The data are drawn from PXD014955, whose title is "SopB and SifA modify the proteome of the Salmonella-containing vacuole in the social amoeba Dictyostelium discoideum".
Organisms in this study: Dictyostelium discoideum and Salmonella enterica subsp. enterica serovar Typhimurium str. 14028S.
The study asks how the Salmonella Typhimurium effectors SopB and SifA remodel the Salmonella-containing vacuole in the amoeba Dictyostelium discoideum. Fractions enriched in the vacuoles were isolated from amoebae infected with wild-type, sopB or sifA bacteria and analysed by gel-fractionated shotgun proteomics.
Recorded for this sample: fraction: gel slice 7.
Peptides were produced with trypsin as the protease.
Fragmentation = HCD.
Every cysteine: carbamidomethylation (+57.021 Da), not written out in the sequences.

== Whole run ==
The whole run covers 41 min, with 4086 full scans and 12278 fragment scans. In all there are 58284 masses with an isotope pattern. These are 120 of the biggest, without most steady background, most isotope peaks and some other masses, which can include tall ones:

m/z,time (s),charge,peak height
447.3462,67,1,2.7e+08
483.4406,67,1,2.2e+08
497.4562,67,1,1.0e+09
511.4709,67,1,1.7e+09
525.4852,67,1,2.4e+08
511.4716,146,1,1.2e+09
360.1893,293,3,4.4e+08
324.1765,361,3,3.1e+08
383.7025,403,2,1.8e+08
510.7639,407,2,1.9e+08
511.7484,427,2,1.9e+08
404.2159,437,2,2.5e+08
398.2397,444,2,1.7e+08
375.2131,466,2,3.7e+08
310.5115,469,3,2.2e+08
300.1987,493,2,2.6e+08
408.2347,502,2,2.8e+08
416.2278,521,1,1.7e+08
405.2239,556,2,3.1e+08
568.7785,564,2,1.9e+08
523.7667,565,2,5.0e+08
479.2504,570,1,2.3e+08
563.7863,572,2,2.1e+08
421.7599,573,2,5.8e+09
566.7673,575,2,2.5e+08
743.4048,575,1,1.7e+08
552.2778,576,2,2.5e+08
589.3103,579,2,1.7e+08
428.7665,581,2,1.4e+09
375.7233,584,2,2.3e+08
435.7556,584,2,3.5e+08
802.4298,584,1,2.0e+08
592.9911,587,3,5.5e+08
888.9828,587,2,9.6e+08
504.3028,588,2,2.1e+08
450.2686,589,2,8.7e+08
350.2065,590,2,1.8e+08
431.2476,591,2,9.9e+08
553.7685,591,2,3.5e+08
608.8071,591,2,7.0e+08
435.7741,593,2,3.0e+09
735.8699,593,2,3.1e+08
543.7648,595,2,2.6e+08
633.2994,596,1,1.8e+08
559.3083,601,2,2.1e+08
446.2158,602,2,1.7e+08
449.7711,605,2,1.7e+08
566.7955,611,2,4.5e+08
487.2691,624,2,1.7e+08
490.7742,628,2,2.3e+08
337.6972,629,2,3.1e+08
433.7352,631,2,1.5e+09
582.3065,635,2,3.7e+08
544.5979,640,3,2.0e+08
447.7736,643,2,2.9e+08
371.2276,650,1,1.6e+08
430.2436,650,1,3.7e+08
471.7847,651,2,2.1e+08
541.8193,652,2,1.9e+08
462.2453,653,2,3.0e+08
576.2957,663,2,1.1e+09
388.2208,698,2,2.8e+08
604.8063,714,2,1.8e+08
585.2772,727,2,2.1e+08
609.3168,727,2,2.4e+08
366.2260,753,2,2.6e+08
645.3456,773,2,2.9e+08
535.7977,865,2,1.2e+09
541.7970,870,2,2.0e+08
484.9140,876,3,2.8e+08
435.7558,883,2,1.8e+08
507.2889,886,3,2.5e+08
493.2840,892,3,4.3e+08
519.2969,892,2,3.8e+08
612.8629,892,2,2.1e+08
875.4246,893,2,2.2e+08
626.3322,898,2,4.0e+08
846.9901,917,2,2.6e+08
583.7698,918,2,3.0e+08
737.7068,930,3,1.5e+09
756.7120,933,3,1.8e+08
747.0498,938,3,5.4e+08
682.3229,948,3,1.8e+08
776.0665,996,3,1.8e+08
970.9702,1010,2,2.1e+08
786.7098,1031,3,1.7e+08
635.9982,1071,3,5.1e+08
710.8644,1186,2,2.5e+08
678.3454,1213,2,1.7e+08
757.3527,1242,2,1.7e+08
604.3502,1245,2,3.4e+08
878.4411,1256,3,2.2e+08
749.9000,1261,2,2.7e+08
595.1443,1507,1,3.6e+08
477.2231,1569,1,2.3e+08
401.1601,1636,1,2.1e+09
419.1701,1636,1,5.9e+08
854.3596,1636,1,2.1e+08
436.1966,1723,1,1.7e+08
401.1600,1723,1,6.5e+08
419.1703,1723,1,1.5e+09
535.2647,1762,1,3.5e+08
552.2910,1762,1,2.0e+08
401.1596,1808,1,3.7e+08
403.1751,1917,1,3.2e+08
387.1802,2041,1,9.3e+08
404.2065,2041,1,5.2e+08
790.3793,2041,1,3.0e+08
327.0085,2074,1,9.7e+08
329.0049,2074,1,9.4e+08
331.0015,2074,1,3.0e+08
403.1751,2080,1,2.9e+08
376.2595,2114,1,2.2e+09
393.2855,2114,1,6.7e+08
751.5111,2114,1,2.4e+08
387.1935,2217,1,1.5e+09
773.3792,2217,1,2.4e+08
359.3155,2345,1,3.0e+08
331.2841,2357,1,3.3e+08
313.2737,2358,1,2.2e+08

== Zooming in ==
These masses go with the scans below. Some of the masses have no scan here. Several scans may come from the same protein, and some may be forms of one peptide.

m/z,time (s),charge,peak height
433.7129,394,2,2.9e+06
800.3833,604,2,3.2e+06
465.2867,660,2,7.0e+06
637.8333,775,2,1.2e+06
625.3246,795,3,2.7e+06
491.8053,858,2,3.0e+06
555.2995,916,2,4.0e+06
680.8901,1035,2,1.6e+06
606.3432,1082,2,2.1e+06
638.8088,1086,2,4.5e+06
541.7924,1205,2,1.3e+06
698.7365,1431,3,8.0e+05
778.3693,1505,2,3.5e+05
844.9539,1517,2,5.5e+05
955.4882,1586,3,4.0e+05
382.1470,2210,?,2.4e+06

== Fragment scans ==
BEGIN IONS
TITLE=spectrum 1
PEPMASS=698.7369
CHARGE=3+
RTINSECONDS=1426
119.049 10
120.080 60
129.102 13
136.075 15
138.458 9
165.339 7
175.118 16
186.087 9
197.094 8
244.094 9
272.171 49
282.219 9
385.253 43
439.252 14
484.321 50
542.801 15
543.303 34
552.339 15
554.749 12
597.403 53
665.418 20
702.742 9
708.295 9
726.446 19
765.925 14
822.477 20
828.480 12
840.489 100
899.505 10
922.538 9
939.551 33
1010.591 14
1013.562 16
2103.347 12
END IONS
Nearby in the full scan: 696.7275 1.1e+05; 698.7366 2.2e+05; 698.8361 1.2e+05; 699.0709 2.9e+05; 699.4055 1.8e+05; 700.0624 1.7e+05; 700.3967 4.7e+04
Sequences that fit:
- IPIDIIYANAAVNELVLPR	secure
Identified fragments:
136.075  imm Y
175.118  y1
186.087  int. AN
244.094  int. NE
272.171  y2
385.253  y3
439.252  b4
484.321  y4
552.339  b5
597.403  y5
665.418  b6
726.446  y6
822.477  y7-H2O
828.480  b7
840.489  y7
922.538  y8-NH3
939.551  y8
1010.591  y9
1013.562  b9

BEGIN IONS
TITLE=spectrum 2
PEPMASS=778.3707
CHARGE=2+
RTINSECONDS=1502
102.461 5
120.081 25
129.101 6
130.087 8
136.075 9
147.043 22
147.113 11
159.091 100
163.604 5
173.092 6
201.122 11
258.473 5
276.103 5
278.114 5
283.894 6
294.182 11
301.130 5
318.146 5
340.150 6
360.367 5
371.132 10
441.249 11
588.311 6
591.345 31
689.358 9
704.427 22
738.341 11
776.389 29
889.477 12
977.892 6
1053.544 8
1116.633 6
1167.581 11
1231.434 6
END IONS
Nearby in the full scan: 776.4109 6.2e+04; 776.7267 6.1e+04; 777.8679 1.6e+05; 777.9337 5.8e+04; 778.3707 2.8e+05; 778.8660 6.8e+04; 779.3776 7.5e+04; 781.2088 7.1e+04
Sequences that fit:
- DSWNYISTFFFK at M+1	secure
Identified fragments:
120.081  imm F
129.101  y1-H2O
130.087  y1-NH3
136.075  imm Y
147.113  y1
159.091  imm W
201.122  int. IS
278.114  int. NY
294.182  y2
301.130  int. WN
371.132  b3-H2O
441.249  y3
588.311  y4
689.358  y5
776.389  y6
889.477  y7

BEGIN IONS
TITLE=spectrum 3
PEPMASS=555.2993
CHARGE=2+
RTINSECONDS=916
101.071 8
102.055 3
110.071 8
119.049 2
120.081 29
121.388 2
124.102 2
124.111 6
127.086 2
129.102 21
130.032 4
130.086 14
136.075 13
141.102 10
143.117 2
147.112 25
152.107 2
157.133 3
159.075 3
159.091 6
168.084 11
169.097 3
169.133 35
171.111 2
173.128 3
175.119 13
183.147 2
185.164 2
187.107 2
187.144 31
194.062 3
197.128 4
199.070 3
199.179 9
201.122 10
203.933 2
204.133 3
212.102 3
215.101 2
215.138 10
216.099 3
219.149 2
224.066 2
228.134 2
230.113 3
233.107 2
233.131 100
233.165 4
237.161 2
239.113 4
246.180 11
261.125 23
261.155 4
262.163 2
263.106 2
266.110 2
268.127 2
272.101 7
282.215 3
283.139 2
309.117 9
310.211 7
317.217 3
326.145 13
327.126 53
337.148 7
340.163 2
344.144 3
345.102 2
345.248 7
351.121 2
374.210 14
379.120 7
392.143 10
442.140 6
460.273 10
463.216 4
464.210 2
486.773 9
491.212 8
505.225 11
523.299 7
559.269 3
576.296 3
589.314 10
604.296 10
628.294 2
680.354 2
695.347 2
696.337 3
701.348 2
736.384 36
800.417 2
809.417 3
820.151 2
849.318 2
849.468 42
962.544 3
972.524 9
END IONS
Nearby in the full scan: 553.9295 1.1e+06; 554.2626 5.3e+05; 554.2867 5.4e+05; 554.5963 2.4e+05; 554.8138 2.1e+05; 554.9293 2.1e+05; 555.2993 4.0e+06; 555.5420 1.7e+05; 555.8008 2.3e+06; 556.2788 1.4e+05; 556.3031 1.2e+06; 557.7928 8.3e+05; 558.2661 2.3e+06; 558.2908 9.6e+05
Sequences that fit:
- M[Oxidation]ILFEDVVK	secure
Identified fragments:
102.055  imm E
120.081  imm F
129.102  y1-H2O
130.086  y1-NH3
147.112  y1
197.128  b2-CH4SO
233.131  a2
246.180  y2
261.125  b2
310.211  b3-CH4SO
344.144  int. EDV
345.248  y3
374.210  b3
392.143  int. FED
460.273  y4
491.212  int. FEDV
505.225  int. LFED
523.299  parent-CH4SO++
589.314  y5
701.348  b6-CH4SO
736.384  y6
800.417  b7-CH4SO
849.468  y7
962.544  y8

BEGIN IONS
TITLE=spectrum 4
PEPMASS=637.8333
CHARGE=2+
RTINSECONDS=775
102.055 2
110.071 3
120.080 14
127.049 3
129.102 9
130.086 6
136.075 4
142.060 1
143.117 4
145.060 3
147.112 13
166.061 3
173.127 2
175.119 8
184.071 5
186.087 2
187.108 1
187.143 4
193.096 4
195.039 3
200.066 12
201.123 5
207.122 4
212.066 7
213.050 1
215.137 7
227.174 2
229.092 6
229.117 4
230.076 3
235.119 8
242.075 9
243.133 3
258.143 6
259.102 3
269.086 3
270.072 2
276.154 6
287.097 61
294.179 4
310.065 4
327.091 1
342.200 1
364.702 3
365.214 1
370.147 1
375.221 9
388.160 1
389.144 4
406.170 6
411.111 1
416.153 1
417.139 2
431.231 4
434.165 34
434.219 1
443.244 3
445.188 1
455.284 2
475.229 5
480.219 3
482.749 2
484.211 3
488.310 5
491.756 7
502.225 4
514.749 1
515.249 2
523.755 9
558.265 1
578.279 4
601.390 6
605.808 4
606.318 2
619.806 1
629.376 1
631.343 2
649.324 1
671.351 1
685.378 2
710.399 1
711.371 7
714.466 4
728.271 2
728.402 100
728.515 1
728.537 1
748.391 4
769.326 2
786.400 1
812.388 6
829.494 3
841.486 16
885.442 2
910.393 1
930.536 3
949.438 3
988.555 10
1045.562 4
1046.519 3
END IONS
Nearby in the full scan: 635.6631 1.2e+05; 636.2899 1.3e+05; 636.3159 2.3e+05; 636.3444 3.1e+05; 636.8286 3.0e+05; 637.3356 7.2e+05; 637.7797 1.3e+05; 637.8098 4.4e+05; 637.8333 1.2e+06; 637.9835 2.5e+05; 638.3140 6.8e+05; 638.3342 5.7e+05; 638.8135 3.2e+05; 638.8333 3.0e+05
Sequences that fit:
- NNDTDLLIVEK at M+1	probable
Identified fragments:
102.055  imm E
129.102  y1-H2O
130.086  y1-NH3
147.112  y1
212.066  b2-NH3
229.092  b2
258.143  y2-H2O
276.154  y2
327.091  b3-NH3
375.221  y3
488.310  y4
601.390  y5
714.466  y6
769.326  b7-NH3
829.494  y7
930.536  y8
1045.562  y9

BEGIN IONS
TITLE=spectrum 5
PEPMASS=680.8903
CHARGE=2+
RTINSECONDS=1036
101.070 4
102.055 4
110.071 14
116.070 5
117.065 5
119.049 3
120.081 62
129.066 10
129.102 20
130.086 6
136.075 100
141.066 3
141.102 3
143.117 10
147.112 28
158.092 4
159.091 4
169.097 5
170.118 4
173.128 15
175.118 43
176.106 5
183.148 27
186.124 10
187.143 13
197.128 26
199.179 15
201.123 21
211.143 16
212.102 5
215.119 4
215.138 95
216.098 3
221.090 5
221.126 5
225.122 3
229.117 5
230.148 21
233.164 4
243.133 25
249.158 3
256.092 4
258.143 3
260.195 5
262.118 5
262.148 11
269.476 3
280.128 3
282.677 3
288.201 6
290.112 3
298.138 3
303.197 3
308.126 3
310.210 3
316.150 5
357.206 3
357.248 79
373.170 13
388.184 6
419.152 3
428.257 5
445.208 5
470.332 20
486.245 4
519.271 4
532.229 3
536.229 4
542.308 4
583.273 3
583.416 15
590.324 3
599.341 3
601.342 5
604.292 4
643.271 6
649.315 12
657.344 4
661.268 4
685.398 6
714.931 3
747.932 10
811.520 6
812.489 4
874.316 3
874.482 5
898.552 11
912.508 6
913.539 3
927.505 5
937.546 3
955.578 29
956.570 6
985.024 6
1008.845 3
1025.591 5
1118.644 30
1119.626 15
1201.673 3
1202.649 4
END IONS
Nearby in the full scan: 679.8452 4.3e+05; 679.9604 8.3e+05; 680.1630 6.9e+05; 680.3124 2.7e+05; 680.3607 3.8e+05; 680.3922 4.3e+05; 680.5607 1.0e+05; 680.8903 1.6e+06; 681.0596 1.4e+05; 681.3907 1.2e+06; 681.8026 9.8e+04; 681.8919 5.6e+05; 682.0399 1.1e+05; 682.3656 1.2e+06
Sequences that fit:
- EIYGSEVLLPIK	secure
Identified fragments:
102.055  a1
129.102  y1-H2O
130.086  y1-NH3
136.075  imm Y
147.112  y1
183.148  int. LP-CO
201.123  int. EV-CO
211.143  int. LP
215.138  a2
221.090  int. YG
225.122  b2-H2O
229.117  int. EV
243.133  b2
260.195  y2
290.112  int. YGS-H2O
298.138  int. SEV-H2O
308.126  int. YGS
316.150  int. SEV
357.248  y3
373.170  int. GSEV
388.184  b3-H2O
445.208  b4-H2O
470.332  y4
583.416  y5
811.520  y7
898.552  y8
955.578  y9
1118.644  y10

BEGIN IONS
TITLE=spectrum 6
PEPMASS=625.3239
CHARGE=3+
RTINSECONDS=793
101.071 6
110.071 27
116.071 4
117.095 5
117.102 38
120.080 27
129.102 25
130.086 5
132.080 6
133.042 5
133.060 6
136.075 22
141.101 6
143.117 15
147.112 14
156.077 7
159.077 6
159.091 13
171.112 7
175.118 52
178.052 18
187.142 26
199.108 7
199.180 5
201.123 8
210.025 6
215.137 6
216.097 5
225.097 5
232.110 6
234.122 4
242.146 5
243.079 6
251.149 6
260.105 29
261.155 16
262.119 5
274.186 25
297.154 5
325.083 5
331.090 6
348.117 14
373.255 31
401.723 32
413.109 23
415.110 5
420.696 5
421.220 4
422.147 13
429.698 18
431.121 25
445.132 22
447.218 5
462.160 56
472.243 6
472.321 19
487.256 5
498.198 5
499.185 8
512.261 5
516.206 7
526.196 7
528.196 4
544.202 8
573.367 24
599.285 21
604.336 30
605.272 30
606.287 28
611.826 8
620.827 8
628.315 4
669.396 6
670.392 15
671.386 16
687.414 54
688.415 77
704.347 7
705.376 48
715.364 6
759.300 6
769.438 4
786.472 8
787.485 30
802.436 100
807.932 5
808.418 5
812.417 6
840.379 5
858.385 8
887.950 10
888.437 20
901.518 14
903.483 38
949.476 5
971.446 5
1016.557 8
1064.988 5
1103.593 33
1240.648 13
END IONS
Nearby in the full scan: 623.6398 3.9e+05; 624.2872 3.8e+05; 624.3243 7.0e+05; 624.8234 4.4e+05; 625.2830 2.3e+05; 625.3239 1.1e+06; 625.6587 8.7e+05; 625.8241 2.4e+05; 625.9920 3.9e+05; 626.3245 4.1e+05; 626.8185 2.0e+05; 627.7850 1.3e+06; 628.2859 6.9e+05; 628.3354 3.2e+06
Sequences that fit:
- VCNFIHSITPTSTQIR	secure
Identified fragments:
101.071  imm Q
110.071  imm H
120.080  imm F
133.042  imm C(cam)
175.118  y1
232.110  a2
260.105  b2
401.723  y7++
420.696  b7-H2O++
422.147  int. CNF
429.698  b7++
512.261  int. NFIH
604.336  y5
611.826  y11-H2O++
620.827  y11++
705.376  y6
802.436  y7
807.932  y14++
840.379  b7-H2O
858.385  b7
887.950  y15++
903.483  y8
1016.557  y9
1103.593  y10
1240.648  y11

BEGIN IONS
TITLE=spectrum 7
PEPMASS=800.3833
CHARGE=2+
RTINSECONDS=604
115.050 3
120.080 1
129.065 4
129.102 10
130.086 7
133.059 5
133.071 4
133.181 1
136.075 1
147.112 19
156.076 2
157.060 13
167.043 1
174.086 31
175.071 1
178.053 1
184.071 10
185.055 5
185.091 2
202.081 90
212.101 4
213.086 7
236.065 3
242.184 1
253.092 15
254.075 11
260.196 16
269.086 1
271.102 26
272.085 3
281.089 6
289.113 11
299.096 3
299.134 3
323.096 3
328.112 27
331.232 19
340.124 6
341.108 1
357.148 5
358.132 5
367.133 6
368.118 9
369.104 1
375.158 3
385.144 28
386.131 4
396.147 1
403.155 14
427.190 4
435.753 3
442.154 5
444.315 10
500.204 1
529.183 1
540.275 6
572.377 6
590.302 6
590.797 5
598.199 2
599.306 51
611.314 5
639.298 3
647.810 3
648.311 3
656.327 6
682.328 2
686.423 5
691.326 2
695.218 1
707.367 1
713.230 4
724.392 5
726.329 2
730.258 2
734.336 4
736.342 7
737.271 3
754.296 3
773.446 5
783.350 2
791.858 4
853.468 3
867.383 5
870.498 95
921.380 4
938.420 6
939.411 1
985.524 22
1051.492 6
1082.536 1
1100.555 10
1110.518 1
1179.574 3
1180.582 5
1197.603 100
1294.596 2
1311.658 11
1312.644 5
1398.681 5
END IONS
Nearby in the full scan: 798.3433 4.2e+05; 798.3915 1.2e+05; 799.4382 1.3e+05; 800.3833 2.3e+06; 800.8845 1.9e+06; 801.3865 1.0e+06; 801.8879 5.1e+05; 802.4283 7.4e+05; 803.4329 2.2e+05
Sequences that fit:
- NSSNPDDPSNQLALK	secure
Identified fragments:
129.102  y1-H2O
130.086  y1-NH3
147.112  y1
157.060  int. SS-H2O
174.086  a2
175.071  int. SS
184.071  b2-H2O
185.055  b2-NH3
185.091  int. PS
202.081  b2
212.101  int. NP
213.086  int. PD
242.184  y2-H2O
260.196  y2
271.102  b3-H2O
272.085  b3-NH3
289.113  b3
299.134  int. SNP
328.112  int. PDD
331.232  y3
375.158  a4
385.144  b4-H2O
386.131  b4-NH3
403.155  b4
427.190  int. PSNQ
435.753  y8++
442.154  int. NPDD
444.315  y4
500.204  b5
540.275  int. PSNQL
572.377  y5
590.302  y11-H2O++
590.797  y11-NH3++
599.306  y11++
611.314  int. PSNQLA
647.810  y12-NH3++
648.311  y12-NH3++ iso1
656.327  y12++
686.423  y6
691.326  y13-NH3++
713.230  b7-NH3
730.258  b7
773.446  y7
853.468  y8-NH3
870.498  y8
985.524  y9
1082.536  y10-H2O
1100.555  y10
1180.582  y11-NH3
1197.603  y11
1311.658  y12
1398.681  y13

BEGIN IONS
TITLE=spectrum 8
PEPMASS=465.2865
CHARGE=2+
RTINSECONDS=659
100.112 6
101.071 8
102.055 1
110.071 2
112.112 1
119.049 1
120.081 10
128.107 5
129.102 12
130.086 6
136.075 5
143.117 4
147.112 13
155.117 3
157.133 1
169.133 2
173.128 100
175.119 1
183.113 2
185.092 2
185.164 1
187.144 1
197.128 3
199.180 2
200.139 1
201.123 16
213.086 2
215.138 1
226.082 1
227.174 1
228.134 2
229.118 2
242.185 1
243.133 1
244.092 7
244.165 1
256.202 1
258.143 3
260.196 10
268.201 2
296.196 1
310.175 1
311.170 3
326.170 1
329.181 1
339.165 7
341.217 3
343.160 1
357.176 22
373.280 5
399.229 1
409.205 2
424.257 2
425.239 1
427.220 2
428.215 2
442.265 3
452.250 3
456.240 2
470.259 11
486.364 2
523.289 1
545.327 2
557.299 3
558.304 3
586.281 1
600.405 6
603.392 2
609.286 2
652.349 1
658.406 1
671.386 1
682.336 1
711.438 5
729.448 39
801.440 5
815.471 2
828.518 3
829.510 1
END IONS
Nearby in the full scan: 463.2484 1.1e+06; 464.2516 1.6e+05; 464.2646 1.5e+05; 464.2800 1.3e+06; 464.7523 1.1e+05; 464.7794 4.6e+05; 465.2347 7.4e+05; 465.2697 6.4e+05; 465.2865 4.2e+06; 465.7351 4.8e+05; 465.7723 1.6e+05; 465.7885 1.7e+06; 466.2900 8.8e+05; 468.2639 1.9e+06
Sequences that fit:
- TVENLIIK	secure
Identified fragments:
102.055  imm E
129.102  y1-H2O
130.086  y1-NH3
147.112  y1
173.128  a2
183.113  b2-H2O
199.180  int. LI-CO
200.139  int. NL-CO
201.123  b2
226.082  int. EN-H2O
227.174  int. LI
228.134  int. NL
229.118  int. VE
242.185  y2-H2O
244.092  int. EN
260.196  y2
339.165  int. ENL-H2O
341.217  int. NLI
343.160  int. VEN
357.176  int. ENL
373.280  y3
470.259  int. ENLI
486.364  y4
600.405  y5
711.438  y6-H2O
729.448  y6
828.518  y7

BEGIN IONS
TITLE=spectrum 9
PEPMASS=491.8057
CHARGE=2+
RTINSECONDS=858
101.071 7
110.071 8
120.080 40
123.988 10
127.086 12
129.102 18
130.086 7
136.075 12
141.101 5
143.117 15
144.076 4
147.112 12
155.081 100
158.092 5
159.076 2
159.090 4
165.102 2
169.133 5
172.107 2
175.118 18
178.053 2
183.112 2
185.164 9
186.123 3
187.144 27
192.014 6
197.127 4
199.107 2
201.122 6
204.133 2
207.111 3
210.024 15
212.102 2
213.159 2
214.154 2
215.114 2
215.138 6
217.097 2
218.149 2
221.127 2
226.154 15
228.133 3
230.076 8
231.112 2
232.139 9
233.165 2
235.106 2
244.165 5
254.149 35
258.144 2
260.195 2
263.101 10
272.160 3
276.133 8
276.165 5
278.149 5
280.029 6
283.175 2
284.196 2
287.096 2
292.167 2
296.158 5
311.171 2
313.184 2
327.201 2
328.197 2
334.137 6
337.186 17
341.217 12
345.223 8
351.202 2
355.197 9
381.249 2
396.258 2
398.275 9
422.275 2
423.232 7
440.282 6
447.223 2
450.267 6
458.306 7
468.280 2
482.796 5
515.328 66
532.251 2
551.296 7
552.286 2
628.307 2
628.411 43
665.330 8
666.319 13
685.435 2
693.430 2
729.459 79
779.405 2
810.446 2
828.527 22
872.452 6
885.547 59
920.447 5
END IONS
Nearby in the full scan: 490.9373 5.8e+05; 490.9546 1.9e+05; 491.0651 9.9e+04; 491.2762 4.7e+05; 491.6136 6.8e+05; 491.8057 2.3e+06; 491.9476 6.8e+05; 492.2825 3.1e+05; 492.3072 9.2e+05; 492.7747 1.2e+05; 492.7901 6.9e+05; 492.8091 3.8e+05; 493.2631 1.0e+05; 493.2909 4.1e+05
Sequences that fit:
- PGVTLGLIGR	secure
Identified fragments:
127.086  a2
155.081  b2
158.092  y1-NH3
175.118  y1
183.112  int. VT-H2O
187.144  int. TL-CO
197.127  int. TL-H2O
201.122  int. VT
215.114  y2-NH3
215.138  int. TL
226.154  a3
232.139  y2
254.149  b3
258.144  int. GVT
272.160  int. TLG
284.196  int. LGL
327.201  a4
328.197  y3-NH3
337.186  b4-H2O
341.217  int. GLIG
345.223  y3
355.197  b4
440.282  a5
450.267  b5-H2O
458.306  y4
468.280  b5
482.796  parent-H2O++
515.328  y5
628.411  y6
729.459  y7
828.527  y8
885.547  y9

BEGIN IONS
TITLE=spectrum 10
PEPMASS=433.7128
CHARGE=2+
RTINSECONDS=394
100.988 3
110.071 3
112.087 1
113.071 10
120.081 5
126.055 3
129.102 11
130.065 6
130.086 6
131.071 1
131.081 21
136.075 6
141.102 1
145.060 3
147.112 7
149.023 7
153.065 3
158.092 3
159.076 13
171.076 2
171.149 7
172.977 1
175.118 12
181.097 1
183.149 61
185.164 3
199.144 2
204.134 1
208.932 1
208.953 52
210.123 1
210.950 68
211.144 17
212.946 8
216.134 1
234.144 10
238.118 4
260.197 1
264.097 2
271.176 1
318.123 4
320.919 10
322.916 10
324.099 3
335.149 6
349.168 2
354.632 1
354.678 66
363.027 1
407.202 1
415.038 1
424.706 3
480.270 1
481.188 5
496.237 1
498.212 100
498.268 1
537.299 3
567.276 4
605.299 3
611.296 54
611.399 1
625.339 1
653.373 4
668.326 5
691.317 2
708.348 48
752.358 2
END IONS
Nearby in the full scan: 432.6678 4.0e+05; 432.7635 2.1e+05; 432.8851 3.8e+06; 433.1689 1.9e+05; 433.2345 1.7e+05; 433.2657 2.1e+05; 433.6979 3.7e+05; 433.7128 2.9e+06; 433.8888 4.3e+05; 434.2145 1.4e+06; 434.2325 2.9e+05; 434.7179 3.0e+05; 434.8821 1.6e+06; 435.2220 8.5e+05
Sequences that fit:
- GTPIYCR	probable
Identified fragments:
112.087  imm R-NH3
131.081  a2
136.075  imm Y
158.092  y1-NH3
159.076  b2
175.118  y1
183.149  int. PI-CO
211.144  int. PI
238.118  b3-H2O
318.123  y2-NH3
324.099  int. YC
335.149  y2
354.678  y5++
424.706  parent-H2O++
481.188  y3-NH3
498.212  y3
611.296  y4
691.317  y5-NH3
708.348  y5

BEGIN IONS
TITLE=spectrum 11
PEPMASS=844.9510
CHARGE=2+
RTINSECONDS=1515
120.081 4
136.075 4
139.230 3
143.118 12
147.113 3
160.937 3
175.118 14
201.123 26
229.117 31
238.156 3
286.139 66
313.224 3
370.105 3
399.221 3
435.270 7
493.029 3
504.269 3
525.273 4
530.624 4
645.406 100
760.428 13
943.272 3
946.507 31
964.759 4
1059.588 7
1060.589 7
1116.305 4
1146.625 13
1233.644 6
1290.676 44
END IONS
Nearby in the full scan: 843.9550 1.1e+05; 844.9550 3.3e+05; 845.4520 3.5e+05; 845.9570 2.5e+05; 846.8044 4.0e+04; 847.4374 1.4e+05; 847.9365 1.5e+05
Sequences that fit:
- DLGIGSSLWDPIFIR	secure
Identified fragments:
120.081  imm F
175.118  y1
201.123  a2
229.117  b2
286.139  b3
399.221  b4
435.270  y3
645.406  y5
760.428  y6
946.507  y7
1059.588  y8
1060.589  y8 iso1
1146.625  y9
1233.644  y10
1290.676  y11

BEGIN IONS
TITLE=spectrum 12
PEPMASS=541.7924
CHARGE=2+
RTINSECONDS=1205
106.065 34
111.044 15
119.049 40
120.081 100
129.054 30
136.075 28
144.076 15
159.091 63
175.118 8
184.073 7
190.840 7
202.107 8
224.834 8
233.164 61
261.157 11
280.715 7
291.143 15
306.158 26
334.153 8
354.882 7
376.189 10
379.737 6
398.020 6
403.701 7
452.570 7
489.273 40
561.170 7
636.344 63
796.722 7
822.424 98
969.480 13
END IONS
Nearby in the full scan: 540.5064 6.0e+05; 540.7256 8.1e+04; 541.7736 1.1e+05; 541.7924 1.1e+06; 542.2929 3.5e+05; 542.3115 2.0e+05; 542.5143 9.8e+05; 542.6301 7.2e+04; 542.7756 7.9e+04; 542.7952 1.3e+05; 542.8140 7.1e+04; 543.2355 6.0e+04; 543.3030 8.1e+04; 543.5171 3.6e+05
Sequences that fit:
- LFWFLSNR	probable
Identified fragments:
120.081  imm F
159.091  imm W
175.118  y1
233.164  a2
261.157  b2
306.158  int. FW-CO
334.153  int. FW
376.189  y3
489.273  y4
636.344  y5
822.424  y6
969.480  y7

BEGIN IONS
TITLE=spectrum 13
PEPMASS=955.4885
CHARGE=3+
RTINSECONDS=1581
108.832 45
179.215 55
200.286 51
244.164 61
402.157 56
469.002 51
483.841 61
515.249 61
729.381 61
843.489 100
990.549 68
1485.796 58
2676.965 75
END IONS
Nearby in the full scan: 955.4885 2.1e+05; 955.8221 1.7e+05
Sequences that fit:
- DATNILFVESSSNPNGNIFPFEILPK at M+1	uncertain
Identified fragments:
244.164  y2
402.157  b4
515.249  b5
843.489  y7
990.549  y8
1485.796  y13

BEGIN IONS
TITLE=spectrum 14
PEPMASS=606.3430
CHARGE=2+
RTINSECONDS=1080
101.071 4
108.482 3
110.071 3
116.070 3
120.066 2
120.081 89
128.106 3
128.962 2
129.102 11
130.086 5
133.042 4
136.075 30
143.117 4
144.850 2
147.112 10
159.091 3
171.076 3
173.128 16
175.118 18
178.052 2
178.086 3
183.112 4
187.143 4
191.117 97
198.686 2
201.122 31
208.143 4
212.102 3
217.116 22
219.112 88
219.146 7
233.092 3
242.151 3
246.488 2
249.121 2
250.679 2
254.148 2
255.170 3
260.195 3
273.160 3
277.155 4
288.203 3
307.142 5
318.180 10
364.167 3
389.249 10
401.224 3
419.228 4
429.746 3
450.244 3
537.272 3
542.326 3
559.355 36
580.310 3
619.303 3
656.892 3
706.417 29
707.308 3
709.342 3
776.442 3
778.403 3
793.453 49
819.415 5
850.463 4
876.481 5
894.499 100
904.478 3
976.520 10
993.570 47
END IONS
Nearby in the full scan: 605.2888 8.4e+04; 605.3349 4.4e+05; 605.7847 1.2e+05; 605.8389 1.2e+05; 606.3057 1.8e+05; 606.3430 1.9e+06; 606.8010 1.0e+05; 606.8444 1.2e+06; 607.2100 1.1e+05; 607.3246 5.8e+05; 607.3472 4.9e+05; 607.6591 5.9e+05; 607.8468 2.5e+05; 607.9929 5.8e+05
Sequences that fit:
- AFVTSFGLTLR	secure
Identified fragments:
120.081  imm F
173.128  int. VT-CO
175.118  y1
183.112  int. VT-H2O
191.117  a2
201.122  int. VT
219.112  b2
288.203  y2
318.180  b3
389.249  y3
419.228  b4
542.326  y5-NH3
559.355  y5
706.417  y6
793.453  y7
876.481  y8-H2O
894.499  y8
993.570  y9

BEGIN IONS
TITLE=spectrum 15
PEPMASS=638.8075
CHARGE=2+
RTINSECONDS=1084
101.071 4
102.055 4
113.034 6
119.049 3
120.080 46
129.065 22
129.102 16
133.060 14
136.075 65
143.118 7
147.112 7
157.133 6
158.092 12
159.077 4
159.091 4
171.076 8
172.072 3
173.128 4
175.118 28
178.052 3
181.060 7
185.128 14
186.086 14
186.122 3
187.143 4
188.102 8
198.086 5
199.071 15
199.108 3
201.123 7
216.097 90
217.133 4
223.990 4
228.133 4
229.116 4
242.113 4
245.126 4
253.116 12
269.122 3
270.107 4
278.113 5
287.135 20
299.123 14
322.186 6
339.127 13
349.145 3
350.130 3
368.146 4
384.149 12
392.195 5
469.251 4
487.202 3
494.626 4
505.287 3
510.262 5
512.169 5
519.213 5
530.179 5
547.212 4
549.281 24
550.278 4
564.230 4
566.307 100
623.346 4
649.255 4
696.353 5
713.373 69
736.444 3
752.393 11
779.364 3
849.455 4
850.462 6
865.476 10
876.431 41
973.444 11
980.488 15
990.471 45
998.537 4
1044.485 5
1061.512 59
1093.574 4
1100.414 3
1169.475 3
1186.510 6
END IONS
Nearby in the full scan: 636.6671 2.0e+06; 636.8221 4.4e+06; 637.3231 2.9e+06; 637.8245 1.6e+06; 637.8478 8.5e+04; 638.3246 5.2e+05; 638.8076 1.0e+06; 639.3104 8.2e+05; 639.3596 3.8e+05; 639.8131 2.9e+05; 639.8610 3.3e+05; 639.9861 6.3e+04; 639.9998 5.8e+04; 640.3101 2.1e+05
Sequences that fit:
- TNANYFPFFR	secure
Identified fragments:
120.080  imm F
136.075  imm Y
158.092  y1-NH3
175.118  y1
186.086  int. NA
188.102  a2
198.086  b2-H2O
199.071  b2-NH3
216.097  b2
217.133  int. FP-CO
245.126  int. FP
269.122  b3-H2O
270.107  b3-NH3
278.113  int. NY
287.135  b3
322.186  y2
384.149  b4-NH3
392.195  int. FPF
469.251  y3
547.212  b5-NH3
549.281  y4-NH3
564.230  b5
566.307  y4
696.353  y5-NH3
713.373  y5
876.431  y6
973.444  y7-NH3
990.471  y7
1044.485  y8-NH3
1061.512  y8

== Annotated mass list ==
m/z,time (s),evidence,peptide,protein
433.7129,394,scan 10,GTPIYCR,Aminotransferase class I/classII domain-containing protein (Q54RW8)
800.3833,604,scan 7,NSSNPDDPSNQLALK,Aminotransferase class I/classII domain-containing protein (Q54RW8)
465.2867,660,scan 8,TVENLIIK,Small ribosomal subunit protein mS41 (Q75JN4)
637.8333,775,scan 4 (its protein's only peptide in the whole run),NNDTDLLIVEK at M+1,Uncharacterized protein (Q55H07) (rests on one peptide)
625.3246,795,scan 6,VCNFIHSITPTSTQIR,Aminotransferase class I/classII domain-containing protein (Q54RW8)
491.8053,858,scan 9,PGVTLGLIGR,Short-chain dehydrogenase/reductase family protein (Q54I22)
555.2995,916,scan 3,M[Oxidation]ILFEDVVK,Short-chain dehydrogenase/reductase family protein (Q54I22)
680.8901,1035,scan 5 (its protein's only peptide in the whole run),EIYGSEVLLPIK,Uncharacterized protein (Q55H07) (rests on one peptide)
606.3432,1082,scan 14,AFVTSFGLTLR,Short-chain dehydrogenase/reductase family protein (Q54I22)
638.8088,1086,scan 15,TNANYFPFFR,Small ribosomal subunit protein mS41 (Q75JN4)
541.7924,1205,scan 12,LFWFLSNR,mgm101
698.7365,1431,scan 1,IPIDIIYANAAVNELVLPR,a variant or close relative of Short-chain dehydrogenase/reductase family protein (Q54I22)
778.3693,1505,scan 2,DSWNYISTFFFK at M+1,Short-chain dehydrogenase/reductase family protein (Q54I22)
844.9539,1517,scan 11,DLGIGSSLWDPIFIR,mgm101
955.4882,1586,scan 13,DATNILFVESSSNPNGNIFPFEILPK at M+1 (uncertain),"Aminotransferase class I/classII domain-containing protein (Q54RW8), if the peptide is right"
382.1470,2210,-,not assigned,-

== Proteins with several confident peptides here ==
- Scans 1, 2, 3, 9 and 14: 5 peptides of Short-chain dehydrogenase/reductase family protein (DDB_G0289059, Q54I22) or of its close relatives.
- Scans 4 and 5: 2 peptides of Uncharacterized protein (DDB_G0267300, Q55H07). These scans cover residues 139-149 and 206-217 of its 673 residues.
- Scans 6, 7 and 10: 3 peptides of Aminotransferase class I/classII domain-containing protein (DDB_G0282867, Q54RW8). These scans cover residues 12-18, 263-277 and 326-341 of its 360 residues. Scan 13 may belong here too.
- Scans 8 and 15: 2 peptides of Small ribosomal subunit protein mS41 (DDB_G0276039, Q75JN4). These scans cover residues 191-198 and 209-218 of its 301 residues.
- Scans 11 and 12: 2 peptides of Mitochondrial genome maintenance protein mgm101 homolog (mgm101, Q8MYF0). These scans cover residues 193-207 and 229-236 of its 377 residues.